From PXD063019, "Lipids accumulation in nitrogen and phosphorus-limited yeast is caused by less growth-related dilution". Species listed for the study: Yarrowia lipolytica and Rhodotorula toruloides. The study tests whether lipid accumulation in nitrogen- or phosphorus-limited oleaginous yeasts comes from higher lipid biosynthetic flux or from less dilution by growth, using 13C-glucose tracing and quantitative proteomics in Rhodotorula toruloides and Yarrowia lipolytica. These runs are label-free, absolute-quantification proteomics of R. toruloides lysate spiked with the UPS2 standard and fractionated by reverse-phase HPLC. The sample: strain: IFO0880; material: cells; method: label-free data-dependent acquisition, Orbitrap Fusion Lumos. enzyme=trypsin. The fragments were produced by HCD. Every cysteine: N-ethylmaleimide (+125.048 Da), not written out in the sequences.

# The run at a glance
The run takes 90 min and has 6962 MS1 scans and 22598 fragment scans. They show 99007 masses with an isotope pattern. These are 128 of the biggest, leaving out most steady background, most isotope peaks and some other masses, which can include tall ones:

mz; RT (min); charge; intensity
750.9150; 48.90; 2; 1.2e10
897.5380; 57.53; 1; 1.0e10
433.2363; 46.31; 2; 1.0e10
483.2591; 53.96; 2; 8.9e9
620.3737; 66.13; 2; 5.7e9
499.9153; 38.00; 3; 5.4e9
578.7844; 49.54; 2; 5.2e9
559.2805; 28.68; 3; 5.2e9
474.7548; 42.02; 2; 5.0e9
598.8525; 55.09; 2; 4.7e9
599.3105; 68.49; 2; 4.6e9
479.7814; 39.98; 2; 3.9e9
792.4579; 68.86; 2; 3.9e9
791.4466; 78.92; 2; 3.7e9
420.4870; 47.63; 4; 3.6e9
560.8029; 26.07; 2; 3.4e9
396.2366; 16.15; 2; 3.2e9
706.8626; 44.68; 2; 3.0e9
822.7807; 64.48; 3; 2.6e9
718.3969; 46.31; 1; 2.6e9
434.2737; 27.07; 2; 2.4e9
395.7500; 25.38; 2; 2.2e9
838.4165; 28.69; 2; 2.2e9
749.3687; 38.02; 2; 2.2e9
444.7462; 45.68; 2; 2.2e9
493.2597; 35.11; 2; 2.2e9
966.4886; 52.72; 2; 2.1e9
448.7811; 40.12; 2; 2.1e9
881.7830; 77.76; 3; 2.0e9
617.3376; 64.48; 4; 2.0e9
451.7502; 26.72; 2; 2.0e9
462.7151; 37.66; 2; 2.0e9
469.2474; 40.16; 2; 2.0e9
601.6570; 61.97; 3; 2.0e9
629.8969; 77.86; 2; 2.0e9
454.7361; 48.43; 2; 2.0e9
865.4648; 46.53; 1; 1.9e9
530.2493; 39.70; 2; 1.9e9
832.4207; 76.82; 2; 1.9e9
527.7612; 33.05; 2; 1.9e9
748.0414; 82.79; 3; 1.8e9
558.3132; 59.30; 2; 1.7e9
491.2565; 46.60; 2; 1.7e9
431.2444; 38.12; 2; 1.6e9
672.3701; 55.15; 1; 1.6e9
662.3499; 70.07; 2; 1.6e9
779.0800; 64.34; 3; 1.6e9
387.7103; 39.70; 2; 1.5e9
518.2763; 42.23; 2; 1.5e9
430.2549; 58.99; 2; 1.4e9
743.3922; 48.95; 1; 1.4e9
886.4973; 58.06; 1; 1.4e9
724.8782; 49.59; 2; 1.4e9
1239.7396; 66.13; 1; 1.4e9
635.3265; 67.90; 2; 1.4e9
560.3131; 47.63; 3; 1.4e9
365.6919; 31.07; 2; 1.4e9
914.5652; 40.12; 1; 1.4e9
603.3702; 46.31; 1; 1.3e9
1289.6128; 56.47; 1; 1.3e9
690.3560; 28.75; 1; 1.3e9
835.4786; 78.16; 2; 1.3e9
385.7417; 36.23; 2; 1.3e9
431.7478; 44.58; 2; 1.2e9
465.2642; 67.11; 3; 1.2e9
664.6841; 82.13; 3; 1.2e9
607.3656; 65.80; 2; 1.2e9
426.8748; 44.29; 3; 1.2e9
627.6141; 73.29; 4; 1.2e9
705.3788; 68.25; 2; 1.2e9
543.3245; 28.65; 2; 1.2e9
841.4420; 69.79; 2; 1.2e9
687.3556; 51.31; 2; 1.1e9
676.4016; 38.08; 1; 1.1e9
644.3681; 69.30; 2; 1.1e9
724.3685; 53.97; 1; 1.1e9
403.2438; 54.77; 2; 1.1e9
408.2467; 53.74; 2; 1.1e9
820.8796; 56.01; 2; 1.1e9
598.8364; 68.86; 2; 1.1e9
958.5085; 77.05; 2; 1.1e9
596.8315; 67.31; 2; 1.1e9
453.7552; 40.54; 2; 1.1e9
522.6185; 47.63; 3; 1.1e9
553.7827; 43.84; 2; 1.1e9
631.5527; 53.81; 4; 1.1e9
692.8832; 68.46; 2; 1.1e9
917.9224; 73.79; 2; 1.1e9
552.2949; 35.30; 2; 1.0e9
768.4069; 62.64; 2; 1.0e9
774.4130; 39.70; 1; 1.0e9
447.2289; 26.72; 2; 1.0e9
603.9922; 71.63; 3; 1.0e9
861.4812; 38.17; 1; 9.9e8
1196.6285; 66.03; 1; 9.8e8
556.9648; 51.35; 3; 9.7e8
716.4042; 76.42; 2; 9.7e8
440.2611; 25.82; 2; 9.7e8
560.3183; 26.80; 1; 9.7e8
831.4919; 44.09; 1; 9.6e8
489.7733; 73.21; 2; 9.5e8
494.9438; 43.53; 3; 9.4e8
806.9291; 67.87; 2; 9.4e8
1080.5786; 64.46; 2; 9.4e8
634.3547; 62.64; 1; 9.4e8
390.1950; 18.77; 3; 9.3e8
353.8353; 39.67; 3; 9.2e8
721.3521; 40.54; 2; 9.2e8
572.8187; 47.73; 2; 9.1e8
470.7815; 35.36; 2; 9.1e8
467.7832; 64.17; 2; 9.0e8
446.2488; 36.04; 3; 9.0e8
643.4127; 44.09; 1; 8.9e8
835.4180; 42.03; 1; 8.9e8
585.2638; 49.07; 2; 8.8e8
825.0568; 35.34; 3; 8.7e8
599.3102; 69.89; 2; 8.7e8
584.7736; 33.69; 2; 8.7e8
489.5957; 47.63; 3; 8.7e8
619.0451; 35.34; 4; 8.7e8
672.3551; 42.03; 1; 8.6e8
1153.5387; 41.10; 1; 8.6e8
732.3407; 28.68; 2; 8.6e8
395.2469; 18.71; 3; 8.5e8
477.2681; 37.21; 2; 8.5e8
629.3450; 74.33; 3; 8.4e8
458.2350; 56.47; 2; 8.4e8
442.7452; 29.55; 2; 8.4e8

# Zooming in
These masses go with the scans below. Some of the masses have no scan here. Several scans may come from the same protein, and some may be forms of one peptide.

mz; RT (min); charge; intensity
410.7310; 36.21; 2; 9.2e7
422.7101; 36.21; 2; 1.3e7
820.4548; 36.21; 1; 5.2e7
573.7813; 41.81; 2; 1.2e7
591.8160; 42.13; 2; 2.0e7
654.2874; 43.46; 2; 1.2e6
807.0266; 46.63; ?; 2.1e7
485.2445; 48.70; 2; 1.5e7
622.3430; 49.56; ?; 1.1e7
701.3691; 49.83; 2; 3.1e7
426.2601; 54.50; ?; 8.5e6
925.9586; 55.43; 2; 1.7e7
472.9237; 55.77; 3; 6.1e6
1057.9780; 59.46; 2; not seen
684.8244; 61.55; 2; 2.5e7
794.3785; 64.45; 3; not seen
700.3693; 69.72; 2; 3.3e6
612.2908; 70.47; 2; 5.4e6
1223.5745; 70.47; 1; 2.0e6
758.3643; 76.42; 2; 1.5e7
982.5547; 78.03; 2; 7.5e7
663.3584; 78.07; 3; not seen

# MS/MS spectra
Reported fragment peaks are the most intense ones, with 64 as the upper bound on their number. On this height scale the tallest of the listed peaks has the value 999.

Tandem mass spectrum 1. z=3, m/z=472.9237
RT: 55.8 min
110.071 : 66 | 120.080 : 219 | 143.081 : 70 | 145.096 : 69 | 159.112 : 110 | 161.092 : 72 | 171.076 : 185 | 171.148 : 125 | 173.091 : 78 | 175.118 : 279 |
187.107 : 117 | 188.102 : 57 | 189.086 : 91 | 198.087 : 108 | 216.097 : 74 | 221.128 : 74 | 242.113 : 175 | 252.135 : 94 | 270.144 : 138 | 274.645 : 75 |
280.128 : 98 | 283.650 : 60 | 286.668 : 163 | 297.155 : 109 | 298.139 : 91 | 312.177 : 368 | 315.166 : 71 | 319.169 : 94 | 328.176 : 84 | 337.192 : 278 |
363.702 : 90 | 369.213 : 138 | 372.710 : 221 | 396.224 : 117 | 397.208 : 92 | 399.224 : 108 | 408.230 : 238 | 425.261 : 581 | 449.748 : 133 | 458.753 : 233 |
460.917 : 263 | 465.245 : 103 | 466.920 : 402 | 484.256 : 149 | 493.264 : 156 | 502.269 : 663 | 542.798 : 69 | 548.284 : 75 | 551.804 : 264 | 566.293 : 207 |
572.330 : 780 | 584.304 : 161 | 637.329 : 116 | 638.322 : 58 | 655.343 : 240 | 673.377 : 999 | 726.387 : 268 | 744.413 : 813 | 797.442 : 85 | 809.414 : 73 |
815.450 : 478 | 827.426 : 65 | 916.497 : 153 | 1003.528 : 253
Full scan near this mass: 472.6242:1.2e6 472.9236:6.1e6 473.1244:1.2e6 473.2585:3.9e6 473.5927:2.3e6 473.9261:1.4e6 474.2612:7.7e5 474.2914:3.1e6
Candidates, best first:
* QSVVSTAATFIHR (99%)
Explained peaks:
110.071 : 66 "H immonium" | 120.080 : 219 "F immonium" | 143.081 : 70 "int. AA" | 145.096 : 69 "int. TA-CO" | 159.112 : 110 "int. SV-CO" | 161.092 : 72 "int. ST-CO" | 171.076 : 185 "int. ST-H2O" | 171.148 : 125 "none" | 173.091 : 78 "int. TA" | 175.118 : 279 "y1" |
187.107 : 117 "int. SV" | 188.102 : 57 "a2" | 189.086 : 91 "int. ST" | 198.087 : 108 "b2-H2O" | 216.097 : 74 "b2" | 221.128 : 74 "none" | 242.113 : 175 "none" | 252.135 : 94 "none" | 270.144 : 138 "none" | 274.645 : 75 "none" |
280.128 : 98 "none" | 283.650 : 60 "none" | 286.668 : 163 "y4(2+)" | 297.155 : 109 "b3-H2O" | 298.139 : 91 "b3-NH3" | 312.177 : 368 "y2" | 315.166 : 71 "b3" | 319.169 : 94 "none" | 328.176 : 84 "none" | 337.192 : 278 "y5(2+)" |
363.702 : 90 "y6-H2O(2+)" | 369.213 : 138 "none" | 372.710 : 221 "y6(2+)" | 396.224 : 117 "b4-H2O" | 397.208 : 92 "b4-NH3" | 399.224 : 108 "y7-H2O(2+)" | 408.230 : 238 "y7(2+)" | 425.261 : 581 "y3" | 449.748 : 133 "y8-H2O(2+)" | 458.753 : 233 "y8(2+)" |
460.917 : 263 "none" | 465.245 : 103 "none" | 466.920 : 402 "p-H2O(3+)" | 484.256 : 149 "none" | 493.264 : 156 "y9-H2O(2+)" | 502.269 : 663 "y9(2+)" | 542.798 : 69 "y10-H2O(2+)" | 548.284 : 75 "none" | 551.804 : 264 "y10(2+)" | 566.293 : 207 "none" |
572.330 : 780 "y4" | 584.304 : 161 "b6-H2O" | 637.329 : 116 "none" | 638.322 : 58 "none" | 655.343 : 240 "b7-H2O" | 673.377 : 999 "y5" | 726.387 : 268 "none" | 744.413 : 813 "y6" | 797.442 : 85 "y7-H2O" | 809.414 : 73 "none" |
815.450 : 478 "y7" | 827.426 : 65 "b9-H2O" | 916.497 : 153 "y8" | 1003.528 : 253 "y9"

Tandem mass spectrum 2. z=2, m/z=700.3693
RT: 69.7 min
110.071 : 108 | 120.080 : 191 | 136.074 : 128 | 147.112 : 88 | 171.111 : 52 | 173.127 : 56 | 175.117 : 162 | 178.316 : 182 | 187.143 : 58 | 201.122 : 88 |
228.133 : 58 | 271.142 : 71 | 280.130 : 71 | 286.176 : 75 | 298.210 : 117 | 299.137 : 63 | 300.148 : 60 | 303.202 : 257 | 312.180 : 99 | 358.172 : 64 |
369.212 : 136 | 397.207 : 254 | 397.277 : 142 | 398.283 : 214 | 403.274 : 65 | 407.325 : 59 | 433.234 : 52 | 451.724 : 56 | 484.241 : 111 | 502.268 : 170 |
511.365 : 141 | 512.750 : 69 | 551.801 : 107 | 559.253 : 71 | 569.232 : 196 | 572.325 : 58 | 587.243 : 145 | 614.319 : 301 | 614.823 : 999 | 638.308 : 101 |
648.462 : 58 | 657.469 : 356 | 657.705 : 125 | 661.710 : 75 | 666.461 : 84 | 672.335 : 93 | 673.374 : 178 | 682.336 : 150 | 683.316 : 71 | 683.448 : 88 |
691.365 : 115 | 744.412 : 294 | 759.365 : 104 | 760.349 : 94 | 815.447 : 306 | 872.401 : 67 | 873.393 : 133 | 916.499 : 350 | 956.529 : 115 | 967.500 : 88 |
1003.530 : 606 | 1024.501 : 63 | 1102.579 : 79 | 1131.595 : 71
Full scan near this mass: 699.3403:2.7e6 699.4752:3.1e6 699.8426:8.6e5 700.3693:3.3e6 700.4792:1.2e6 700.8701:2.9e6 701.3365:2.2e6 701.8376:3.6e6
Against scan 1, the neutral mass is about 17.03 Da lighter. Shared peaks include that scan's y4, y5, y6, y7, y8, y9, y9(2+) and y10(2+).
Candidates, best first:
* [Gln->pyro-Glu]-QSVVSTAATFIHR (99%)
Explained peaks:
110.071 : 108 "H immonium" | 120.080 : 191 "F immonium" | 136.074 : 128 "none" | 147.112 : 88 "none" | 171.111 : 52 "none" | 173.127 : 56 "none" | 175.117 : 162 "y1" | 178.316 : 182 "none" | 187.143 : 58 "none" | 201.122 : 88 "none" |
228.133 : 58 "none" | 271.142 : 71 "none" | 280.130 : 71 "b3-H2O" | 286.176 : 75 "int. SVV" | 298.210 : 117 "none" | 299.137 : 63 "none" | 300.148 : 60 "none" | 303.202 : 257 "none" | 312.180 : 99 "y2" | 358.172 : 64 "none" |
369.212 : 136 "a4" | 397.207 : 254 "b4" | 397.277 : 142 "none" | 398.283 : 214 "none" | 403.274 : 65 "none" | 407.325 : 59 "none" | 433.234 : 52 "none" | 451.724 : 56 "none" | 484.241 : 111 "b5" | 502.268 : 170 "y9(2+)" |
511.365 : 141 "none" | 512.750 : 69 "none" | 551.801 : 107 "y10(2+)" | 559.253 : 71 "none" | 569.232 : 196 "none" | 572.325 : 58 "y4" | 587.243 : 145 "none" | 614.319 : 301 "none" | 614.823 : 999 "none" | 638.308 : 101 "b7-H2O" |
648.462 : 58 "none" | 657.469 : 356 "none" | 657.705 : 125 "none" | 661.710 : 75 "none" | 666.461 : 84 "none" | 672.335 : 93 "none" | 673.374 : 178 "y5" | 682.336 : 150 "none" | 683.316 : 71 "none" | 683.448 : 88 "none" |
691.365 : 115 "p-H2O(2+)" | 744.412 : 294 "y6" | 759.365 : 104 "none" | 760.349 : 94 "none" | 815.447 : 306 "y7" | 872.401 : 67 "none" | 873.393 : 133 "none" | 916.499 : 350 "y8" | 956.529 : 115 "none" | 967.500 : 88 "none" |
1003.530 : 606 "y9" | 1024.501 : 63 "none" | 1102.579 : 79 "none" | 1131.595 : 71 "none"

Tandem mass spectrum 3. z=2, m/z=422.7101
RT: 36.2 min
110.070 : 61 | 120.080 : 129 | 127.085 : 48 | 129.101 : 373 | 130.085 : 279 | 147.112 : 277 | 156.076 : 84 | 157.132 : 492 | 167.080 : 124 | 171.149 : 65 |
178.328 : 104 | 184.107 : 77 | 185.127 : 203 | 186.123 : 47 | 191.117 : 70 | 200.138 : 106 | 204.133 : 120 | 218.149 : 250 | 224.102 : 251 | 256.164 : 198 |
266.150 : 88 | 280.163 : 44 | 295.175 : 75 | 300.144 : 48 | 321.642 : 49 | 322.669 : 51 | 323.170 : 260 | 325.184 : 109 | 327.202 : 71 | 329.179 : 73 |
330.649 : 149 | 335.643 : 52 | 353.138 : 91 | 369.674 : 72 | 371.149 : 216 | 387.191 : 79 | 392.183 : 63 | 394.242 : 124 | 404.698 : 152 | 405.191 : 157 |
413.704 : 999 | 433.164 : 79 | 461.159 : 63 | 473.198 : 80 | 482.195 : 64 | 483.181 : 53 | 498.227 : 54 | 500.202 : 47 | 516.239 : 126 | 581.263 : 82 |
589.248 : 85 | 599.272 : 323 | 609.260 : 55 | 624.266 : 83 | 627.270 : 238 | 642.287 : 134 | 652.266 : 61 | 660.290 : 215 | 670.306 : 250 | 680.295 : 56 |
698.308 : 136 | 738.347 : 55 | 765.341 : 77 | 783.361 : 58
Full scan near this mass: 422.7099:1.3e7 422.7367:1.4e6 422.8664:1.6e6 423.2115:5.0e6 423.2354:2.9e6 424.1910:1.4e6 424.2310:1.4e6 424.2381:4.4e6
Candidates, best first:
* AIAAFEAK, carrying an aluminium ion in place of three protons (+23.958 Da) at an undetermined site (90%)
Explained peaks:
110.070 : 61 "none" | 120.080 : 129 "F immonium" | 127.085 : 48 "none" | 129.101 : 373 "y1-H2O" | 130.085 : 279 "y1-NH3" | 147.112 : 277 "y1" | 156.076 : 84 "none" | 157.132 : 492 "a2" | 167.080 : 124 "none" | 171.149 : 65 "none" |
178.328 : 104 "none" | 184.107 : 77 "none" | 185.127 : 203 "b2" | 186.123 : 47 "none" | 191.117 : 70 "none" | 200.138 : 106 "y2-H2O" | 204.133 : 120 "none" | 218.149 : 250 "y2" | 224.102 : 251 "none" | 256.164 : 198 "b3" |
266.150 : 88 "none" | 280.163 : 44 "none" | 295.175 : 75 "none" | 300.144 : 48 "none" | 321.642 : 49 "y6-H2O(2+)" | 322.669 : 51 "none" | 323.170 : 260 "none" | 325.184 : 109 "none" | 327.202 : 71 "b4" | 329.179 : 73 "none" |
330.649 : 149 "y6(2+)" | 335.643 : 52 "none" | 353.138 : 91 "y3-H2O" | 369.674 : 72 "none" | 371.149 : 216 "y3" | 387.191 : 79 "y7(2+)" | 392.183 : 63 "none" | 394.242 : 124 "none" | 404.698 : 152 "none" | 405.191 : 157 "none" |
413.704 : 999 "p-H2O(2+)" | 433.164 : 79 "none" | 461.159 : 63 "none" | 473.198 : 80 "none" | 482.195 : 64 "none" | 483.181 : 53 "none" | 498.227 : 54 "none" | 500.202 : 47 "y4-H2O" | 516.239 : 126 "none" | 581.263 : 82 "none" |
589.248 : 85 "y5" | 599.272 : 323 "a6" | 609.260 : 55 "b6-H2O" | 624.266 : 83 "none" | 627.270 : 238 "b6" | 642.287 : 134 "y6-H2O" | 652.266 : 61 "none" | 660.290 : 215 "y6" | 670.306 : 250 "none" | 680.295 : 56 "b7-H2O" |
698.308 : 136 "b7" | 738.347 : 55 "none" | 765.341 : 77 "none" | 783.361 : 58 "none"

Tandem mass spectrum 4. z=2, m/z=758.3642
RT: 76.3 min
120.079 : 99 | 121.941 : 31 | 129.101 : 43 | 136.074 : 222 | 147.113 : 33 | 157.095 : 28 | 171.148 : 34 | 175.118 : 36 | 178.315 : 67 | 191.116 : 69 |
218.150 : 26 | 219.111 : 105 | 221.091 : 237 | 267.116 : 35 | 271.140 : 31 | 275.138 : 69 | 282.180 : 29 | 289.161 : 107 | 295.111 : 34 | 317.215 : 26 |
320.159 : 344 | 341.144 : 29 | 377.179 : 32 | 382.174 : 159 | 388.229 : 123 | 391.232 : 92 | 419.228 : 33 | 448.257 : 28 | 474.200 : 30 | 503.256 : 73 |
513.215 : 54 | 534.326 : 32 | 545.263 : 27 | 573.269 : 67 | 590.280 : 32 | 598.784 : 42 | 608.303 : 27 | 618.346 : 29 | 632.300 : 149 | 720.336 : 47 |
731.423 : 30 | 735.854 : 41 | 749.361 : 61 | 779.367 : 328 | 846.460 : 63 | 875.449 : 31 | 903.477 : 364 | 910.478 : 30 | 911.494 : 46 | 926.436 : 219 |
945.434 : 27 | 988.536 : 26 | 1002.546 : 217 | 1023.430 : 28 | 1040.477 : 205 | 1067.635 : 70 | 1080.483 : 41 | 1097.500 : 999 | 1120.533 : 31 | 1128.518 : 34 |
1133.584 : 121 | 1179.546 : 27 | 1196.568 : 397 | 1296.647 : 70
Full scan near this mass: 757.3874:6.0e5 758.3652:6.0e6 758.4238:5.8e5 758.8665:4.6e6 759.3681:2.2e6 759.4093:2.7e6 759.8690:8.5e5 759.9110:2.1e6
Candidates, best first:
* YGVVGNFFEDVGGR (99%)
Explained peaks:
120.079 : 99 "F immonium" | 121.941 : 31 "none" | 129.101 : 43 "int. GV-CO" | 136.074 : 222 "Y immonium" | 147.113 : 33 "none" | 157.095 : 28 "int. GV" | 171.148 : 34 "none" | 175.118 : 36 "y1" | 178.315 : 67 "none" | 191.116 : 69 "none" |
218.150 : 26 "none" | 219.111 : 105 "none" | 221.091 : 237 "b2" | 267.116 : 35 "none" | 271.140 : 31 "int. VGN" | 275.138 : 69 "none" | 282.180 : 29 "none" | 289.161 : 107 "y3" | 295.111 : 34 "none" | 317.215 : 26 "none" |
320.159 : 344 "b3" | 341.144 : 29 "none" | 377.179 : 32 "none" | 382.174 : 159 "none" | 388.229 : 123 "y4" | 391.232 : 92 "a4" | 419.228 : 33 "b4" | 448.257 : 28 "none" | 474.200 : 30 "none" | 503.256 : 73 "y5" |
513.215 : 54 "none" | 534.326 : 32 "none" | 545.263 : 27 "none" | 573.269 : 67 "b6-NH3" | 590.280 : 32 "y11-NH3(2+)" | 598.784 : 42 "y11(2+)" | 608.303 : 27 "none" | 618.346 : 29 "none" | 632.300 : 149 "y6" | 720.336 : 47 "b7-NH3" |
731.423 : 30 "none" | 735.854 : 41 "none" | 749.361 : 61 "p-H2O(2+)" | 779.367 : 328 "y7" | 846.460 : 63 "none" | 875.449 : 31 "none" | 903.477 : 364 "none" | 910.478 : 30 "none" | 911.494 : 46 "none" | 926.436 : 219 "y8" |
945.434 : 27 "none" | 988.536 : 26 "none" | 1002.546 : 217 "none" | 1023.430 : 28 "none" | 1040.477 : 205 "y9" | 1067.635 : 70 "none" | 1080.483 : 41 "none" | 1097.500 : 999 "y10" | 1120.533 : 31 "none" | 1128.518 : 34 "none" |
1133.584 : 121 "none" | 1179.546 : 27 "y11-NH3" | 1196.568 : 397 "y11" | 1296.647 : 70 "none"

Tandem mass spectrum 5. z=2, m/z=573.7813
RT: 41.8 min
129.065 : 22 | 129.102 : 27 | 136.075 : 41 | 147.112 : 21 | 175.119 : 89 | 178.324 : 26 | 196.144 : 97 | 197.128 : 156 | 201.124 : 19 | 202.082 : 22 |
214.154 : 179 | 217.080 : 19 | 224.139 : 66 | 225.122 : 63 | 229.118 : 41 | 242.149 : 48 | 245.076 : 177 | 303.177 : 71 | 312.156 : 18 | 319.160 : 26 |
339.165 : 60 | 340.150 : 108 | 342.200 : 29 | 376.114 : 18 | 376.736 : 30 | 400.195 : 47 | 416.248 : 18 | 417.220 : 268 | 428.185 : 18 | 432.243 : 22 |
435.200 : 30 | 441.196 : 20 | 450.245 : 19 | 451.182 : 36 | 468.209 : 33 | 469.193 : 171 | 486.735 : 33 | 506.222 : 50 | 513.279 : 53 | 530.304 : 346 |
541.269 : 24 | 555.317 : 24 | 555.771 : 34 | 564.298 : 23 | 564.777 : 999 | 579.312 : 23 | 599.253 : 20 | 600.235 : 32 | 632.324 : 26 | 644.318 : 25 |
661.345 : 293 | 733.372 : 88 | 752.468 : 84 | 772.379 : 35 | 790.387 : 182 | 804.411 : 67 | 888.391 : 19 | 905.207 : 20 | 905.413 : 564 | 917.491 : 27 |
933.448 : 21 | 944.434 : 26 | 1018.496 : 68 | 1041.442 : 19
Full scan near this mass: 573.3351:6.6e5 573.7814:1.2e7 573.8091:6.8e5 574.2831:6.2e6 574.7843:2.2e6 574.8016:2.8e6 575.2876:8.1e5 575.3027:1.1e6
Candidates, best first:
* QLDEMLNQR (99%)
Explained peaks:
129.065 : 22 "none" | 129.102 : 27 "none" | 136.075 : 41 "none" | 147.112 : 21 "none" | 175.119 : 89 "y1" | 178.324 : 26 "none" | 196.144 : 97 "none" | 197.128 : 156 "none" | 201.124 : 19 "int. LD-CO" | 202.082 : 22 "none" |
214.154 : 179 "a2" | 217.080 : 19 "int. DE-CO" | 224.139 : 66 "b2-H2O" | 225.122 : 63 "b2-NH3" | 229.118 : 41 "int. LD" | 242.149 : 48 "b2" | 245.076 : 177 "int. DE" | 303.177 : 71 "y2" | 312.156 : 18 "none" | 319.160 : 26 "none" |
339.165 : 60 "b3-H2O" | 340.150 : 108 "b3-NH3" | 342.200 : 29 "none" | 376.114 : 18 "int. DEM" | 376.736 : 30 "none" | 400.195 : 47 "y3-NH3" | 416.248 : 18 "none" | 417.220 : 268 "y3" | 428.185 : 18 "none" | 432.243 : 22 "none" |
435.200 : 30 "none" | 441.196 : 20 "none" | 450.245 : 19 "none" | 451.182 : 36 "none" | 468.209 : 33 "b4-H2O" | 469.193 : 171 "b4-NH3" | 486.735 : 33 "none" | 506.222 : 50 "none" | 513.279 : 53 "y4-NH3" | 530.304 : 346 "y4" |
541.269 : 24 "none" | 555.317 : 24 "none" | 555.771 : 34 "none" | 564.298 : 23 "none" | 564.777 : 999 "p-H2O(2+)" | 579.312 : 23 "none" | 599.253 : 20 "b5-H2O" | 600.235 : 32 "b5-NH3" | 632.324 : 26 "none" | 644.318 : 25 "y5-NH3" |
661.345 : 293 "y5" | 733.372 : 88 "none" | 752.468 : 84 "none" | 772.379 : 35 "y6-H2O" | 790.387 : 182 "y6" | 804.411 : 67 "none" | 888.391 : 19 "y7-NH3" | 905.207 : 20 "none" | 905.413 : 564 "y7" | 917.491 : 27 "none" |
933.448 : 21 "none" | 944.434 : 26 "none" | 1018.496 : 68 "y8" | 1041.442 : 19 "none"

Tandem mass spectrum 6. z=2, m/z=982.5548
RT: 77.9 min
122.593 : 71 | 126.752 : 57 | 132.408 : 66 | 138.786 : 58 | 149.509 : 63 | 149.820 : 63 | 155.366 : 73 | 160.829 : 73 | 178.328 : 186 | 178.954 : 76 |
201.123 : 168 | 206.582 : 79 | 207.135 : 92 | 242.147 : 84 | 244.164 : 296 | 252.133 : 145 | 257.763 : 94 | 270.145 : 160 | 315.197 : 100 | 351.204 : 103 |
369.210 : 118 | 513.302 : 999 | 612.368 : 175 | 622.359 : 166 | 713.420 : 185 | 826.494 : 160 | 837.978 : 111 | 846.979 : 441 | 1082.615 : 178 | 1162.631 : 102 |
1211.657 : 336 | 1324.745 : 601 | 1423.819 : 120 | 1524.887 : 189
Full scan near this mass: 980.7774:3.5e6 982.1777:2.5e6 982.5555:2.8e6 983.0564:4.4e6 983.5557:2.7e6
Candidates, best first:
* SLAPATVLEQQLTVPTAPK (99%)
Explained peaks:
122.593 : 71 "none" | 126.752 : 57 "none" | 132.408 : 66 "none" | 138.786 : 58 "none" | 149.509 : 63 "none" | 149.820 : 63 "none" | 155.366 : 73 "none" | 160.829 : 73 "none" | 178.328 : 186 "none" | 178.954 : 76 "none" |
201.123 : 168 "b2" | 206.582 : 79 "none" | 207.135 : 92 "none" | 242.147 : 84 "int. QL" | 244.164 : 296 "y2" | 252.133 : 145 "int. PAT-H2O" | 257.763 : 94 "none" | 270.145 : 160 "int. PAT" | 315.197 : 100 "y3" | 351.204 : 103 "b4-H2O" |
369.210 : 118 "b4" | 513.302 : 999 "y5" | 612.368 : 175 "y6" | 622.359 : 166 "b7-H2O" | 713.420 : 185 "y7" | 826.494 : 160 "y8" | 837.978 : 111 "y16-H2O(2+)" | 846.979 : 441 "y16(2+)" | 1082.615 : 178 "y10" | 1162.631 : 102 "none" |
1211.657 : 336 "y11" | 1324.745 : 601 "y12" | 1423.819 : 120 "y13" | 1524.887 : 189 "none"

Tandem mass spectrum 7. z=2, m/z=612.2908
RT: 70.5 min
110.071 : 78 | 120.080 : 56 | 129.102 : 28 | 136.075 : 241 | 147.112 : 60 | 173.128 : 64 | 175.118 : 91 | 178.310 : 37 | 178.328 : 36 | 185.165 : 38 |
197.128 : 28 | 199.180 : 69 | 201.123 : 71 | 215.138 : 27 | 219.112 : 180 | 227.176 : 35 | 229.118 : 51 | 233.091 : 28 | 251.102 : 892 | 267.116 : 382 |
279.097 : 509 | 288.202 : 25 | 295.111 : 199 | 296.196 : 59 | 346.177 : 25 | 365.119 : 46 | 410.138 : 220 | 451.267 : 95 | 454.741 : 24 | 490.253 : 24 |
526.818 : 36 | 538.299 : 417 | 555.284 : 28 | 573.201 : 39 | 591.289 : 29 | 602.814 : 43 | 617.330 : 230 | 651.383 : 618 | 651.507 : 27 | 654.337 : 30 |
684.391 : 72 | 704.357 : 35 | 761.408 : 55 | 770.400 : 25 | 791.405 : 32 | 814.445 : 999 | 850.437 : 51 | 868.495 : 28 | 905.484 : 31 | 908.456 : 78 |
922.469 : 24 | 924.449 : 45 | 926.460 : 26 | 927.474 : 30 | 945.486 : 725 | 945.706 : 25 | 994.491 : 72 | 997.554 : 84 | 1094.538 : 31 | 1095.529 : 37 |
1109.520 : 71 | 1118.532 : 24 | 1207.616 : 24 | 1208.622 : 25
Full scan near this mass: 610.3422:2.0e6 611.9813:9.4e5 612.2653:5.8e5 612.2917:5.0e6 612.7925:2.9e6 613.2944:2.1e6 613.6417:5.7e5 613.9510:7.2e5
Candidates, best first:
* DYMYLSYIR (99%)
Explained peaks:
110.071 : 78 "none" | 120.080 : 56 "none" | 129.102 : 28 "none" | 136.075 : 241 "Y immonium" | 147.112 : 60 "none" | 173.128 : 64 "int. LS-CO" | 175.118 : 91 "y1" | 178.310 : 37 "none" | 178.328 : 36 "none" | 185.165 : 38 "none" |
197.128 : 28 "none" | 199.180 : 69 "none" | 201.123 : 71 "int. LS" | 215.138 : 27 "none" | 219.112 : 180 "none" | 227.176 : 35 "none" | 229.118 : 51 "none" | 233.091 : 28 "none" | 251.102 : 892 "a2" | 267.116 : 382 "int. YM-CO" |
279.097 : 509 "b2" | 288.202 : 25 "y2" | 295.111 : 199 "int. YM" | 296.196 : 59 "none" | 346.177 : 25 "none" | 365.119 : 46 "none" | 410.138 : 220 "b3" | 451.267 : 95 "y3" | 454.741 : 24 "none" | 490.253 : 24 "none" |
526.818 : 36 "none" | 538.299 : 417 "y4" | 555.284 : 28 "none" | 573.201 : 39 "b4" | 591.289 : 29 "none" | 602.814 : 43 "none" | 617.330 : 230 "none" | 651.383 : 618 "y5" | 651.507 : 27 "none" | 654.337 : 30 "none" |
684.391 : 72 "none" | 704.357 : 35 "none" | 761.408 : 55 "none" | 770.400 : 25 "none" | 791.405 : 32 "none" | 814.445 : 999 "y6" | 850.437 : 51 "none" | 868.495 : 28 "none" | 905.484 : 31 "none" | 908.456 : 78 "none" |
922.469 : 24 "none" | 924.449 : 45 "none" | 926.460 : 26 "none" | 927.474 : 30 "y7-H2O" | 945.486 : 725 "y7" | 945.706 : 25 "none" | 994.491 : 72 "none" | 997.554 : 84 "none" | 1094.538 : 31 "none" | 1095.529 : 37 "none" |
1109.520 : 71 "none" | 1118.532 : 24 "none" | 1207.616 : 24 "none" | 1208.622 : 25 "none"

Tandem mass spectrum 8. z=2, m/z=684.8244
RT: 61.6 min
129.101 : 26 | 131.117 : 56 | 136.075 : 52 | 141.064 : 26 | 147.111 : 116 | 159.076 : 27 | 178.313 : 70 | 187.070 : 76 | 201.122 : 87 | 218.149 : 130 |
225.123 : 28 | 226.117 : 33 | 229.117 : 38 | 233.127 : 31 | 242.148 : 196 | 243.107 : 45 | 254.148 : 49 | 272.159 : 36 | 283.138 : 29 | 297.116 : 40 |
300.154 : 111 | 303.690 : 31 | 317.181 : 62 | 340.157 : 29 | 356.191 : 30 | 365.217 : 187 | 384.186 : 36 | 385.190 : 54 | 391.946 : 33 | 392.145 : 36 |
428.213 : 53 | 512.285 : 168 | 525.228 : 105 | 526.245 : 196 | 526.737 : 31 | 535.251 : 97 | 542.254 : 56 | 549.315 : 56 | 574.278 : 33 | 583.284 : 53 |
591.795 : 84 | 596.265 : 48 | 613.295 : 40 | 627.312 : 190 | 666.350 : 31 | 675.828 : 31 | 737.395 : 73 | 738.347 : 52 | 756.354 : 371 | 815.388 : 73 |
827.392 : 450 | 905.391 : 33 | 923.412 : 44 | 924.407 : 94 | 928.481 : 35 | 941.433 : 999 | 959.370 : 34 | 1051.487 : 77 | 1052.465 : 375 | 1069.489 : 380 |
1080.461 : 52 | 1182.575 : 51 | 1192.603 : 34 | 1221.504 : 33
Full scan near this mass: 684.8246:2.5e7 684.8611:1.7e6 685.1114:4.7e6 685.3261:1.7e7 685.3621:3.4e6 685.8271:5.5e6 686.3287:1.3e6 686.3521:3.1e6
Candidates, best first:
* ADIQNAEDFFAK (99%)
Explained peaks:
129.101 : 26 "y1-H2O" | 131.117 : 56 "none" | 136.075 : 52 "none" | 141.064 : 26 "none" | 147.111 : 116 "y1" | 159.076 : 27 "a2" | 178.313 : 70 "none" | 187.070 : 76 "b2" | 201.122 : 87 "y2-NH3" | 218.149 : 130 "y2" |
225.123 : 28 "none" | 226.117 : 33 "none" | 229.117 : 38 "int. DI" | 233.127 : 31 "none" | 242.148 : 196 "int. IQ" | 243.107 : 45 "int. QN" | 254.148 : 49 "none" | 272.159 : 36 "a3" | 283.138 : 29 "none" | 297.116 : 40 "none" |
300.154 : 111 "b3" | 303.690 : 31 "none" | 317.181 : 62 "none" | 340.157 : 29 "none" | 356.191 : 30 "int. IQN" | 365.217 : 187 "y3" | 384.186 : 36 "none" | 385.190 : 54 "none" | 391.946 : 33 "none" | 392.145 : 36 "int. EDF" |
428.213 : 53 "b4" | 512.285 : 168 "y4" | 525.228 : 105 "b5-NH3" | 526.245 : 196 "y9-H2O(2+)" | 526.737 : 31 "y9-NH3(2+)" | 535.251 : 97 "y9(2+)" | 542.254 : 56 "b5" | 549.315 : 56 "none" | 574.278 : 33 "none" | 583.284 : 53 "y10-NH3(2+)" |
591.795 : 84 "y10(2+)" | 596.265 : 48 "b6-NH3" | 613.295 : 40 "b6" | 627.312 : 190 "y5" | 666.350 : 31 "none" | 675.828 : 31 "none" | 737.395 : 73 "none" | 738.347 : 52 "y6-H2O" | 756.354 : 371 "y6" | 815.388 : 73 "none" |
827.392 : 450 "y7" | 905.391 : 33 "none" | 923.412 : 44 "y8-H2O" | 924.407 : 94 "y8-NH3" | 928.481 : 35 "none" | 941.433 : 999 "y8" | 959.370 : 34 "none" | 1051.487 : 77 "y9-H2O" | 1052.465 : 375 "y9-NH3" | 1069.489 : 380 "y9" |
1080.461 : 52 "none" | 1182.575 : 51 "y10" | 1192.603 : 34 "none" | 1221.504 : 33 "none"

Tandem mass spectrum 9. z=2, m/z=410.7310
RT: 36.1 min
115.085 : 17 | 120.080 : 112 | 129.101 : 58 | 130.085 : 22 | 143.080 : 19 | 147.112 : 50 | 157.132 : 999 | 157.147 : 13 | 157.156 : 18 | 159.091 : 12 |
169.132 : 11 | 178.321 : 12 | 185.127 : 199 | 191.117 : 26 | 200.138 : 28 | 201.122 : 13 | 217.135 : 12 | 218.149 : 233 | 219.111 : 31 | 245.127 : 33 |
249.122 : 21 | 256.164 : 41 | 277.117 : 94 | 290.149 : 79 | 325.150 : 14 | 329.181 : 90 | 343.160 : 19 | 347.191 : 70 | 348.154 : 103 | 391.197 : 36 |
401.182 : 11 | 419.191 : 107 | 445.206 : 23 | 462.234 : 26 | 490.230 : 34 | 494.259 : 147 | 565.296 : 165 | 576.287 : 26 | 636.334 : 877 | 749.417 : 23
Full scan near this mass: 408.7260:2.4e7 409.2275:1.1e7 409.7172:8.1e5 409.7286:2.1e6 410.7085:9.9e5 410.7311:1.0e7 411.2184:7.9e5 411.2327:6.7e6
Against scan 3, this peptide measures about 23.96 Da lighter. The peaks in common include that scan's b2, b3, y1 and y2. Moved by the same mass: scan 3's y3 to 347.191, y5 to 565.296, y6 to 636.334.
Candidates, best first:
* AIAAFEAK (99%)
Explained peaks:
115.085 : 17 "int. AA-CO" | 120.080 : 112 "F immonium" | 129.101 : 58 "y1-H2O" | 130.085 : 22 "y1-NH3" | 143.080 : 19 "int. AA" | 147.112 : 50 "y1" | 157.132 : 999 "a2" | 157.147 : 13 "none" | 157.156 : 18 "none" | 159.091 : 12 "none" |
169.132 : 11 "none" | 178.321 : 12 "none" | 185.127 : 199 "b2" | 191.117 : 26 "int. AF-CO" | 200.138 : 28 "y2-H2O" | 201.122 : 13 "y2-NH3" | 217.135 : 12 "none" | 218.149 : 233 "y2" | 219.111 : 31 "int. AF" | 245.127 : 33 "none" |
249.122 : 21 "int. FE-CO" | 256.164 : 41 "b3" | 277.117 : 94 "int. FE" | 290.149 : 79 "int. AAF" | 325.150 : 14 "none" | 329.181 : 90 "y3-H2O" | 343.160 : 19 "none" | 347.191 : 70 "y3" | 348.154 : 103 "int. AFE" | 391.197 : 36 "none" |
401.182 : 11 "none" | 419.191 : 107 "int. AAFE" | 445.206 : 23 "none" | 462.234 : 26 "none" | 490.230 : 34 "none" | 494.259 : 147 "y4" | 565.296 : 165 "y5" | 576.287 : 26 "none" | 636.334 : 877 "y6" | 749.417 : 23 "y7"

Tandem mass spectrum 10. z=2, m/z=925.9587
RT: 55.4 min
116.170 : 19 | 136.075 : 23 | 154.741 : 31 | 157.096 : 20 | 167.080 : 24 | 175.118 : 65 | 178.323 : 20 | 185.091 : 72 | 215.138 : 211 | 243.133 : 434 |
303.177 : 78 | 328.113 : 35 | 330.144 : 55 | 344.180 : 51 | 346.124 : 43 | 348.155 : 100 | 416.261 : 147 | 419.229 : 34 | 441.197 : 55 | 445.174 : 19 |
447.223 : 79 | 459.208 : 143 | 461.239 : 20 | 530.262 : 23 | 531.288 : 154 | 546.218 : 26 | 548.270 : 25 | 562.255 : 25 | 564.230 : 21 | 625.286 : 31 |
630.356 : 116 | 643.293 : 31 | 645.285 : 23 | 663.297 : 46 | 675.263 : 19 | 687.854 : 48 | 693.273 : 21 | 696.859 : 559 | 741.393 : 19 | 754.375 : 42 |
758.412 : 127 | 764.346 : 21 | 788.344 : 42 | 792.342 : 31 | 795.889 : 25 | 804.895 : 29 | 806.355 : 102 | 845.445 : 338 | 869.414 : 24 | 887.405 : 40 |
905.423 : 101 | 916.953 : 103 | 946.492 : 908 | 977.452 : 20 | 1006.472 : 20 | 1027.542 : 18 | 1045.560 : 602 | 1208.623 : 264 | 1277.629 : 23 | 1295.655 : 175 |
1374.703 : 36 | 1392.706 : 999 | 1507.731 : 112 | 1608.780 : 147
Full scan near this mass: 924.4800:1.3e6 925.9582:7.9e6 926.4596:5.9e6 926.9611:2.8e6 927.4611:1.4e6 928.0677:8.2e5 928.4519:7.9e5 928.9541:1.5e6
Candidates, best first:
* IETDPSYVTSQVDIQR (99%)
Explained peaks:
116.170 : 19 "none" | 136.075 : 23 "Y immonium" | 154.741 : 31 "none" | 157.096 : 20 "int. PS-CO" | 167.080 : 24 "int. PS-H2O" | 175.118 : 65 "y1" | 178.323 : 20 "none" | 185.091 : 72 "int. PS" | 215.138 : 211 "a2" | 243.133 : 434 "b2" |
303.177 : 78 "y2" | 328.113 : 35 "int. ETD-H2O" | 330.144 : 55 "int. PSY-H2O" | 344.180 : 51 "b3" | 346.124 : 43 "int. ETD" | 348.155 : 100 "int. PSY" | 416.261 : 147 "y3" | 419.229 : 34 "none" | 441.197 : 55 "b4-H2O" | 445.174 : 19 "none" |
447.223 : 79 "int. PSYV" | 459.208 : 143 "b4" | 461.239 : 20 "none" | 530.262 : 23 "none" | 531.288 : 154 "y4" | 546.218 : 26 "none" | 548.270 : 25 "int. PSYVT" | 562.255 : 25 "none" | 564.230 : 21 "none" | 625.286 : 31 "b6-H2O" |
630.356 : 116 "y5" | 643.293 : 31 "b6" | 645.285 : 23 "none" | 663.297 : 46 "none" | 675.263 : 19 "none" | 687.854 : 48 "y12-H2O(2+)" | 693.273 : 21 "none" | 696.859 : 559 "y12(2+)" | 741.393 : 19 "y6-NH3" | 754.375 : 42 "y13(2+)" |
758.412 : 127 "y6" | 764.346 : 21 "none" | 788.344 : 42 "b7-H2O" | 792.342 : 31 "none" | 795.889 : 25 "y14-H2O(2+)" | 804.895 : 29 "y14(2+)" | 806.355 : 102 "b7" | 845.445 : 338 "y7" | 869.414 : 24 "y15(2+)" | 887.405 : 40 "b8-H2O" |
905.423 : 101 "b8" | 916.953 : 103 "p-H2O(2+)" | 946.492 : 908 "y8" | 977.452 : 20 "none" | 1006.472 : 20 "b9" | 1027.542 : 18 "y9-H2O" | 1045.560 : 602 "y9" | 1208.623 : 264 "y10" | 1277.629 : 23 "none" | 1295.655 : 175 "y11" |
1374.703 : 36 "y12-H2O" | 1392.706 : 999 "y12" | 1507.731 : 112 "y13" | 1608.780 : 147 "y14"

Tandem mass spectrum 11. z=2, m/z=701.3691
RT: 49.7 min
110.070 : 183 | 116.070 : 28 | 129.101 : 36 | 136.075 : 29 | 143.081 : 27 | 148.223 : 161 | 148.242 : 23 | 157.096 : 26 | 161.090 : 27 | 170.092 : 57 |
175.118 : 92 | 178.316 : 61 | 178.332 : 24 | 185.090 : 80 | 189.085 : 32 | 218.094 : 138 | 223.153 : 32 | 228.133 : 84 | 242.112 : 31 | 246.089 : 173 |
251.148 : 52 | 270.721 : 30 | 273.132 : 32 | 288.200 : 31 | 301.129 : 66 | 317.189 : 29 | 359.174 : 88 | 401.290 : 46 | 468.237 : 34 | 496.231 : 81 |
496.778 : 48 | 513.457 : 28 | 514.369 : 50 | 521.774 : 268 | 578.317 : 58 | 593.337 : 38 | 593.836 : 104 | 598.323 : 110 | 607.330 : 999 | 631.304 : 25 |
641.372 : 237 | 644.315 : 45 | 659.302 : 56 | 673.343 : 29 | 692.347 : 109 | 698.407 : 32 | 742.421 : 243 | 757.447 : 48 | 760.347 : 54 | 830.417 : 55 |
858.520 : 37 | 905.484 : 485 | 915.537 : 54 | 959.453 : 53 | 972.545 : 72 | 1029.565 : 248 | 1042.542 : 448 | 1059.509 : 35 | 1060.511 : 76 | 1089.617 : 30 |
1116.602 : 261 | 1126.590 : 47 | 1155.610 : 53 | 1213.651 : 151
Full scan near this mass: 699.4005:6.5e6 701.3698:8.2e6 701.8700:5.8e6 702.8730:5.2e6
Candidates, best first:
* STPSGGGTQDLLLR (99%)
Explained peaks:
110.070 : 183 "none" | 116.070 : 28 "none" | 129.101 : 36 "none" | 136.075 : 29 "none" | 143.081 : 27 "none" | 148.223 : 161 "none" | 148.242 : 23 "none" | 157.096 : 26 "none" | 161.090 : 27 "a2" | 170.092 : 57 "none" |
175.118 : 92 "y1" | 178.316 : 61 "none" | 178.332 : 24 "none" | 185.090 : 80 "none" | 189.085 : 32 "b2" | 218.094 : 138 "none" | 223.153 : 32 "none" | 228.133 : 84 "none" | 242.112 : 31 "int. PSG" | 246.089 : 173 "none" |
251.148 : 52 "none" | 270.721 : 30 "none" | 273.132 : 32 "none" | 288.200 : 31 "y2" | 301.129 : 66 "none" | 317.189 : 29 "none" | 359.174 : 88 "none" | 401.290 : 46 "y3" | 468.237 : 34 "none" | 496.231 : 81 "none" |
496.778 : 48 "none" | 513.457 : 28 "none" | 514.369 : 50 "y4" | 521.774 : 268 "none" | 578.317 : 58 "none" | 593.337 : 38 "none" | 593.836 : 104 "none" | 598.323 : 110 "y12-H2O(2+)" | 607.330 : 999 "y12(2+)" | 631.304 : 25 "none" |
641.372 : 237 "none" | 644.315 : 45 "none" | 659.302 : 56 "none" | 673.343 : 29 "none" | 692.347 : 109 "none" | 698.407 : 32 "none" | 742.421 : 243 "none" | 757.447 : 48 "y6" | 760.347 : 54 "none" | 830.417 : 55 "none" |
858.520 : 37 "y7" | 905.484 : 485 "none" | 915.537 : 54 "y8" | 959.453 : 53 "none" | 972.545 : 72 "y9" | 1029.565 : 248 "y10" | 1042.542 : 448 "none" | 1059.509 : 35 "none" | 1060.511 : 76 "none" | 1089.617 : 30 "none" |
1116.602 : 261 "y11" | 1126.590 : 47 "none" | 1155.610 : 53 "none" | 1213.651 : 151 "y12"

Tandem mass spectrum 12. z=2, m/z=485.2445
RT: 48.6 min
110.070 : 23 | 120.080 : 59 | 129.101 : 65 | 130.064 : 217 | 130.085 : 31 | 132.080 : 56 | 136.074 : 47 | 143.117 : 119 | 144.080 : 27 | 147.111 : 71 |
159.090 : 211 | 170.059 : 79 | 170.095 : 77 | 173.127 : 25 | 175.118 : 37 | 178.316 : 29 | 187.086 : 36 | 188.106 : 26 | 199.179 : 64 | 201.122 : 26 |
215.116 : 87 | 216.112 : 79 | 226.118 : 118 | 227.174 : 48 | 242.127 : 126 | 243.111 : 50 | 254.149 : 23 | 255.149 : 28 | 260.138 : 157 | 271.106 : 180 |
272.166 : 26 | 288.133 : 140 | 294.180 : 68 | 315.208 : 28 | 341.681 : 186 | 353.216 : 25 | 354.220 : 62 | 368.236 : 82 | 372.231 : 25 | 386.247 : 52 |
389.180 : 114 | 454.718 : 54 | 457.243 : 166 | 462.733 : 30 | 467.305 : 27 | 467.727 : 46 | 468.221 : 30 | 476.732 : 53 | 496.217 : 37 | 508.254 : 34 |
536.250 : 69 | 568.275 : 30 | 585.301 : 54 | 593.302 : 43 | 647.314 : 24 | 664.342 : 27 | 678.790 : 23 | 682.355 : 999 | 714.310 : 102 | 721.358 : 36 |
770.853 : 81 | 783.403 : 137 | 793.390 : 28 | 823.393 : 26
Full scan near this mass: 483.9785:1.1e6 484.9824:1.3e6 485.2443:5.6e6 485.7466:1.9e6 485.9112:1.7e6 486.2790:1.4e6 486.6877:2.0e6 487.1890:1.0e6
Candidates, best first:
* WTPQYFK (99%)
Explained peaks:
110.070 : 23 "none" | 120.080 : 59 "F immonium" | 129.101 : 65 "y1-H2O" | 130.064 : 217 "none" | 130.085 : 31 "y1-NH3" | 132.080 : 56 "none" | 136.074 : 47 "Y immonium" | 143.117 : 119 "none" | 144.080 : 27 "none" | 147.111 : 71 "y1" |
159.090 : 211 "W immonium" | 170.059 : 79 "none" | 170.095 : 77 "none" | 173.127 : 25 "none" | 175.118 : 37 "none" | 178.316 : 29 "none" | 187.086 : 36 "none" | 188.106 : 26 "none" | 199.179 : 64 "none" | 201.122 : 26 "none" |
215.116 : 87 "none" | 216.112 : 79 "none" | 226.118 : 118 "int. PQ" | 227.174 : 48 "none" | 242.127 : 126 "none" | 243.111 : 50 "none" | 254.149 : 23 "none" | 255.149 : 28 "none" | 260.138 : 157 "a2" | 271.106 : 180 "none" |
272.166 : 26 "none" | 288.133 : 140 "b2" | 294.180 : 68 "y2" | 315.208 : 28 "none" | 341.681 : 186 "y5(2+)" | 353.216 : 25 "none" | 354.220 : 62 "none" | 368.236 : 82 "none" | 372.231 : 25 "none" | 386.247 : 52 "none" |
389.180 : 114 "int. PQY" | 454.718 : 54 "none" | 457.243 : 166 "y3" | 462.733 : 30 "none" | 467.305 : 27 "none" | 467.727 : 46 "none" | 468.221 : 30 "none" | 476.732 : 53 "p-NH3(2+)" | 496.217 : 37 "b4-NH3" | 508.254 : 34 "none" |
536.250 : 69 "int. PQYF" | 568.275 : 30 "y4-NH3" | 585.301 : 54 "y4" | 593.302 : 43 "none" | 647.314 : 24 "none" | 664.342 : 27 "none" | 678.790 : 23 "none" | 682.355 : 999 "y5" | 714.310 : 102 "none" | 721.358 : 36 "none" |
770.853 : 81 "none" | 783.403 : 137 "y6" | 793.390 : 28 "none" | 823.393 : 26 "none"

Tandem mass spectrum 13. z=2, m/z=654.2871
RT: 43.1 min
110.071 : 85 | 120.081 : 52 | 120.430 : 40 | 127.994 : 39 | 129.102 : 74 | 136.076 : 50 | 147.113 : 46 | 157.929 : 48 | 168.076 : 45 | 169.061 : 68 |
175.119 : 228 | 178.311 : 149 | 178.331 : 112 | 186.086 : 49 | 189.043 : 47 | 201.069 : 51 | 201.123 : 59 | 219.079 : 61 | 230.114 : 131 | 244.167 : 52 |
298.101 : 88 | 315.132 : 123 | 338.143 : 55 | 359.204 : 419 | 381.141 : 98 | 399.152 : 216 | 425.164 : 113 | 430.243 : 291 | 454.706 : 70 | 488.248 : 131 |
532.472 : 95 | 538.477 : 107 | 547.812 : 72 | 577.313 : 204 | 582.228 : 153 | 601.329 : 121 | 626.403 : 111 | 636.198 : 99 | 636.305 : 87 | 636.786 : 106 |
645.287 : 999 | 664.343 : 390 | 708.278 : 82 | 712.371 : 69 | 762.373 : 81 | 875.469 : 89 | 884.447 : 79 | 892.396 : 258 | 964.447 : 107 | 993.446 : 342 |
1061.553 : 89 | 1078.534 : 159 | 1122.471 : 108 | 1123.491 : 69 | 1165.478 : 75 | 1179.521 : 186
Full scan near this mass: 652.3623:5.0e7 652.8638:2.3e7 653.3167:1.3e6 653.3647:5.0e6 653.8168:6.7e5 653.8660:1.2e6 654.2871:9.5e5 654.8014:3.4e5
Candidates, best first:
* QGETCSFAPSR (99%)
Explained peaks:
110.071 : 85 "none" | 120.081 : 52 "F immonium" | 120.430 : 40 "none" | 127.994 : 39 "none" | 129.102 : 74 "none" | 136.076 : 50 "none" | 147.113 : 46 "none" | 157.929 : 48 "none" | 168.076 : 45 "b2-H2O" | 169.061 : 68 "b2-NH3" |
175.119 : 228 "y1" | 178.311 : 149 "none" | 178.331 : 112 "none" | 186.086 : 49 "b2" | 189.043 : 47 "none" | 201.069 : 51 "none" | 201.123 : 59 "none" | 219.079 : 61 "none" | 230.114 : 131 "none" | 244.167 : 52 "none" |
298.101 : 88 "b3-NH3" | 315.132 : 123 "b3" | 338.143 : 55 "none" | 359.204 : 419 "y3" | 381.141 : 98 "none" | 399.152 : 216 "b4-NH3" | 425.164 : 113 "none" | 430.243 : 291 "y4" | 454.706 : 70 "none" | 488.248 : 131 "none" |
532.472 : 95 "none" | 538.477 : 107 "none" | 547.812 : 72 "none" | 577.313 : 204 "y5" | 582.228 : 153 "none" | 601.329 : 121 "none" | 626.403 : 111 "none" | 636.198 : 99 "none" | 636.305 : 87 "none" | 636.786 : 106 "none" |
645.287 : 999 "p-H2O(2+)" | 664.343 : 390 "y6" | 708.278 : 82 "none" | 712.371 : 69 "none" | 762.373 : 81 "none" | 875.469 : 89 "none" | 884.447 : 79 "none" | 892.396 : 258 "y7" | 964.447 : 107 "none" | 993.446 : 342 "y8" |
1061.553 : 89 "none" | 1078.534 : 159 "none" | 1122.471 : 108 "y9" | 1123.491 : 69 "none" | 1165.478 : 75 "none" | 1179.521 : 186 "y10"

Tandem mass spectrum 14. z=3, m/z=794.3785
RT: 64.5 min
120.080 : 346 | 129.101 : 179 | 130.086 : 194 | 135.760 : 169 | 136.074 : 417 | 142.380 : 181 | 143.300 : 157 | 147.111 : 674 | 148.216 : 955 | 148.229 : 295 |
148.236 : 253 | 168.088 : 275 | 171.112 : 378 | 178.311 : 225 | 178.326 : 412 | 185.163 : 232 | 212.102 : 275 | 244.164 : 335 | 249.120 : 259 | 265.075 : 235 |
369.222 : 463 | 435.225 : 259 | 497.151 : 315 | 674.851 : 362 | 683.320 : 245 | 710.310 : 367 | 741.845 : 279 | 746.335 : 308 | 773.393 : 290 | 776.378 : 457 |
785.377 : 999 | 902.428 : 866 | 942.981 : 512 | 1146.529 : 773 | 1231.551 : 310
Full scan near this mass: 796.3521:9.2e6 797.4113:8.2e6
Candidates, best first: unassigned

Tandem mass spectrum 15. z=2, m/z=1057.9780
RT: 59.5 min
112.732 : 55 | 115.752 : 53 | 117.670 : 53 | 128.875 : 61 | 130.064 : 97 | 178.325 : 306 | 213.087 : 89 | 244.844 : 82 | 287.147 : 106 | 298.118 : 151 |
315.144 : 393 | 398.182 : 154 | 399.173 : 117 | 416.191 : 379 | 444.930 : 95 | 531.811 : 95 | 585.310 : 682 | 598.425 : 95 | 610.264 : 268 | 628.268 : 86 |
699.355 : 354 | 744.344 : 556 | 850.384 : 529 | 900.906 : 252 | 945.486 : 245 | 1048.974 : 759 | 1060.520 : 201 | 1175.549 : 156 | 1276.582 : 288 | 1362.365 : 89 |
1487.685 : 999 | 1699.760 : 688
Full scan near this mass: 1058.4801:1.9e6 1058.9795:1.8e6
Candidates, best first:
* QWTPDPNTDDFVNPANQR (99%)
Explained peaks:
112.732 : 55 "none" | 115.752 : 53 "none" | 117.670 : 53 "none" | 128.875 : 61 "none" | 130.064 : 97 "none" | 178.325 : 306 "none" | 213.087 : 89 "int. PD" | 244.844 : 82 "none" | 287.147 : 106 "a2" | 298.118 : 151 "b2-NH3" |
315.144 : 393 "b2" | 398.182 : 154 "b3-H2O" | 399.173 : 117 "none" | 416.191 : 379 "b3" | 444.930 : 95 "none" | 531.811 : 95 "none" | 585.310 : 682 "y5" | 598.425 : 95 "none" | 610.264 : 268 "b5-H2O" | 628.268 : 86 "b5" |
699.355 : 354 "y6" | 744.344 : 556 "y13(2+)" | 850.384 : 529 "y15(2+)" | 900.906 : 252 "y16(2+)" | 945.486 : 245 "y8" | 1048.974 : 759 "p-H2O(2+)" | 1060.520 : 201 "y9" | 1175.549 : 156 "y10" | 1276.582 : 288 "y11" | 1362.365 : 89 "none" |
1487.685 : 999 "y13" | 1699.760 : 688 "y15"

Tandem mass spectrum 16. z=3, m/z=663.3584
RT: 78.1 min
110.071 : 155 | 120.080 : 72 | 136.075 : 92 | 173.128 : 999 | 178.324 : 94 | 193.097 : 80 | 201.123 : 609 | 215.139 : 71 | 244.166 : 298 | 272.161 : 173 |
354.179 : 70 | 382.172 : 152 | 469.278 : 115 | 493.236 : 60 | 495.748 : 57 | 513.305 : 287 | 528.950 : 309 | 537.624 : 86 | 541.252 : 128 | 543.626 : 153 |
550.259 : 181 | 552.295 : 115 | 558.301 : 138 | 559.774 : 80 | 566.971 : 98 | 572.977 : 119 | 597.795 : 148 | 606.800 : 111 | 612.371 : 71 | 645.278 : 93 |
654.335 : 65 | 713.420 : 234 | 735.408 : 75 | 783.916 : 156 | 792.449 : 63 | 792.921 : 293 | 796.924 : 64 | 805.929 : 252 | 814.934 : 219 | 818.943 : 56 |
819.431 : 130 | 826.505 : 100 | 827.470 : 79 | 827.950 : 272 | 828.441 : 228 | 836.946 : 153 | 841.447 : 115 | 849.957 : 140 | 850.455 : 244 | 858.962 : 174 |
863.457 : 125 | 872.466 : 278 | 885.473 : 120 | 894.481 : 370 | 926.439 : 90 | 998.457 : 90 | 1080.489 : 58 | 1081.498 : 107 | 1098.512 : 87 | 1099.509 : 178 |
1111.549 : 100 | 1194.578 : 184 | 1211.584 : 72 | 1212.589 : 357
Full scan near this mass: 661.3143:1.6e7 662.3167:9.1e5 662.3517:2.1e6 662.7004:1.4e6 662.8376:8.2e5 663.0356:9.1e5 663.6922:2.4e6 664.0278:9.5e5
Candidates, best first:
* SLAPATVLEQQLTVPTAPK with an aluminium ion in place of three protons (+23.958 Da); the site is not settled (40%)
* other (60%)
Explained peaks:
110.071 : 155 "none" | 120.080 : 72 "none" | 136.075 : 92 "none" | 173.128 : 999 "a2" | 178.324 : 94 "none" | 193.097 : 80 "none" | 201.123 : 609 "b2" | 215.139 : 71 "none" | 244.166 : 298 "y2" | 272.161 : 173 "b3" |
354.179 : 70 "none" | 382.172 : 152 "none" | 469.278 : 115 "none" | 493.236 : 60 "none" | 495.748 : 57 "none" | 513.305 : 287 "y5" | 528.950 : 309 "none" | 537.624 : 86 "none" | 541.252 : 128 "none" | 543.626 : 153 "none" |
550.259 : 181 "none" | 552.295 : 115 "none" | 558.301 : 138 "none" | 559.774 : 80 "none" | 566.971 : 98 "none" | 572.977 : 119 "y16(3+)" | 597.795 : 148 "none" | 606.800 : 111 "none" | 612.371 : 71 "y6" | 645.278 : 93 "none" |
654.335 : 65 "none" | 713.420 : 234 "y7" | 735.408 : 75 "none" | 783.916 : 156 "none" | 792.449 : 63 "none" | 792.921 : 293 "none" | 796.924 : 64 "none" | 805.929 : 252 "none" | 814.934 : 219 "none" | 818.943 : 56 "none" |
819.431 : 130 "none" | 826.505 : 100 "y8" | 827.470 : 79 "none" | 827.950 : 272 "none" | 828.441 : 228 "none" | 836.946 : 153 "none" | 841.447 : 115 "none" | 849.957 : 140 "y16-H2O(2+)" | 850.455 : 244 "y16-NH3(2+)" | 858.962 : 174 "y16(2+)" |
863.457 : 125 "none" | 872.466 : 278 "none" | 885.473 : 120 "y17-H2O(2+)" | 894.481 : 370 "y17(2+)" | 926.439 : 90 "none" | 998.457 : 90 "none" | 1080.489 : 58 "none" | 1081.498 : 107 "none" | 1098.512 : 87 "none" | 1099.509 : 178 "none" |
1111.549 : 100 "none" | 1194.578 : 184 "none" | 1211.584 : 72 "none" | 1212.589 : 357 "none"

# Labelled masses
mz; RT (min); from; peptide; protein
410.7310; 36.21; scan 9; AIAAFEAK; ATP synthase subunit d, mitochondrial (A0A2T0A9B8)
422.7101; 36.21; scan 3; AIAAFEAK plus an aluminium ion in place of three protons (+23.958 Da), site not determined; ATP synthase subunit d, mitochondrial (A0A2T0A9B8)
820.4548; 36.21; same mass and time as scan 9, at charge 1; AIAAFEAK; ATP synthase subunit d, mitochondrial (A0A2T0A9B8)
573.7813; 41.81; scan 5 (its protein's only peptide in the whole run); QLDEMLNQR; Serine/threonine-protein phosphatase 2A activator (A0A061ANB0) (rests on one peptide)
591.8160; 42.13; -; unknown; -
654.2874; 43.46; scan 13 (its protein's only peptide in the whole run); QGETCSFAPSR; Proteophosphoglycan 5 (A0A2S9ZZE2) (rests on one peptide)
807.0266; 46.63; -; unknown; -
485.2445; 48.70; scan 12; WTPQYFK; BY PROTMAP: gi|342321265|gb|EGU13199.1| Proteophosphoglycan ppg4 [Rhodotorula glutinis ATCC 204091] (A0A0K3CJV9)
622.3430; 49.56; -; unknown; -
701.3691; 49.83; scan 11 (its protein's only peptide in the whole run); STPSGGGTQDLLLR; BY PROTMAP: gi|472585030|gb|EMS22596.1| oxysterol-binding protein [Rhodosporidium toruloides NP11] gi|647403349|emb|CDR49477.1| RHTO0S27e00518g1_1 [Rhodosporidium toruloides] (A0A0K3CBX3) (rests on one peptide)
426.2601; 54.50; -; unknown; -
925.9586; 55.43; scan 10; IETDPSYVTSQVDIQR; BY PROTMAP: gi|342321265|gb|EGU13199.1| Proteophosphoglycan ppg4 [Rhodotorula glutinis ATCC 204091] (A0A0K3CJV9)
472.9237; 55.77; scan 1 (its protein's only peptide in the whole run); QSVVSTAATFIHR; Cyclin-like protein (A0A2T0A7S4) (rests on one peptide)
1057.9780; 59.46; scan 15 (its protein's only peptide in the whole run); QWTPDPNTDDFVNPANQR; Roadblock/LAMTOR2 domain-containing protein (A0A0K3CD98) (rests on one peptide)
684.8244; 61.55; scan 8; ADIQNAEDFFAK; Serine/threonine-protein kinase RIO1 (A0A0K3CM95)
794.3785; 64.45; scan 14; unknown; -
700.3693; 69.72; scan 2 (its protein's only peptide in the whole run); [Gln->pyro-Glu]-QSVVSTAATFIHR; Cyclin-like protein (A0A2T0A7S4) (rests on one peptide)
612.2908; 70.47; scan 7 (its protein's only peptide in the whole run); DYMYLSYIR; Serine/threonine-protein phosphatase 2A activator (A0A0K3CGQ2) (rests on one peptide)
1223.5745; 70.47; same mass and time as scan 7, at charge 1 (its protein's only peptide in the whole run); DYMYLSYIR; Serine/threonine-protein phosphatase 2A activator (A0A0K3CGQ2) (rests on one peptide)
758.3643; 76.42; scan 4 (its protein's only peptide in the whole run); YGVVGNFFEDVGGR; Endonuclease/exonuclease/phosphatase (A0A2T0AH83) (rests on one peptide)
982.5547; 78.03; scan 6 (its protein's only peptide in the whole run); SLAPATVLEQQLTVPTAPK; Uncharacterized protein (A0A0K3CP77) (rests on one peptide)
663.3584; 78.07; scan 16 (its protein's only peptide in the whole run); SLAPATVLEQQLTVPTAPK and an aluminium ion in place of three protons (+23.958 Da), position not fixed by the fragments (only a guess); Uncharacterized protein (A0A0K3CP77), if the peptide is right (rests on one peptide)

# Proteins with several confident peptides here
- Scans 10 and 12: 2 peptides of BY PROTMAP: gi|342321265|gb|EGU13199.1| Proteophosphoglycan ppg4 [Rhodotorula glutinis ATCC 204091] (FGENESH: predicted gene_9.430, A0A0K3CJV9). These scans cover residues 1276-1291 and 1409-1415 of its 1806 residues.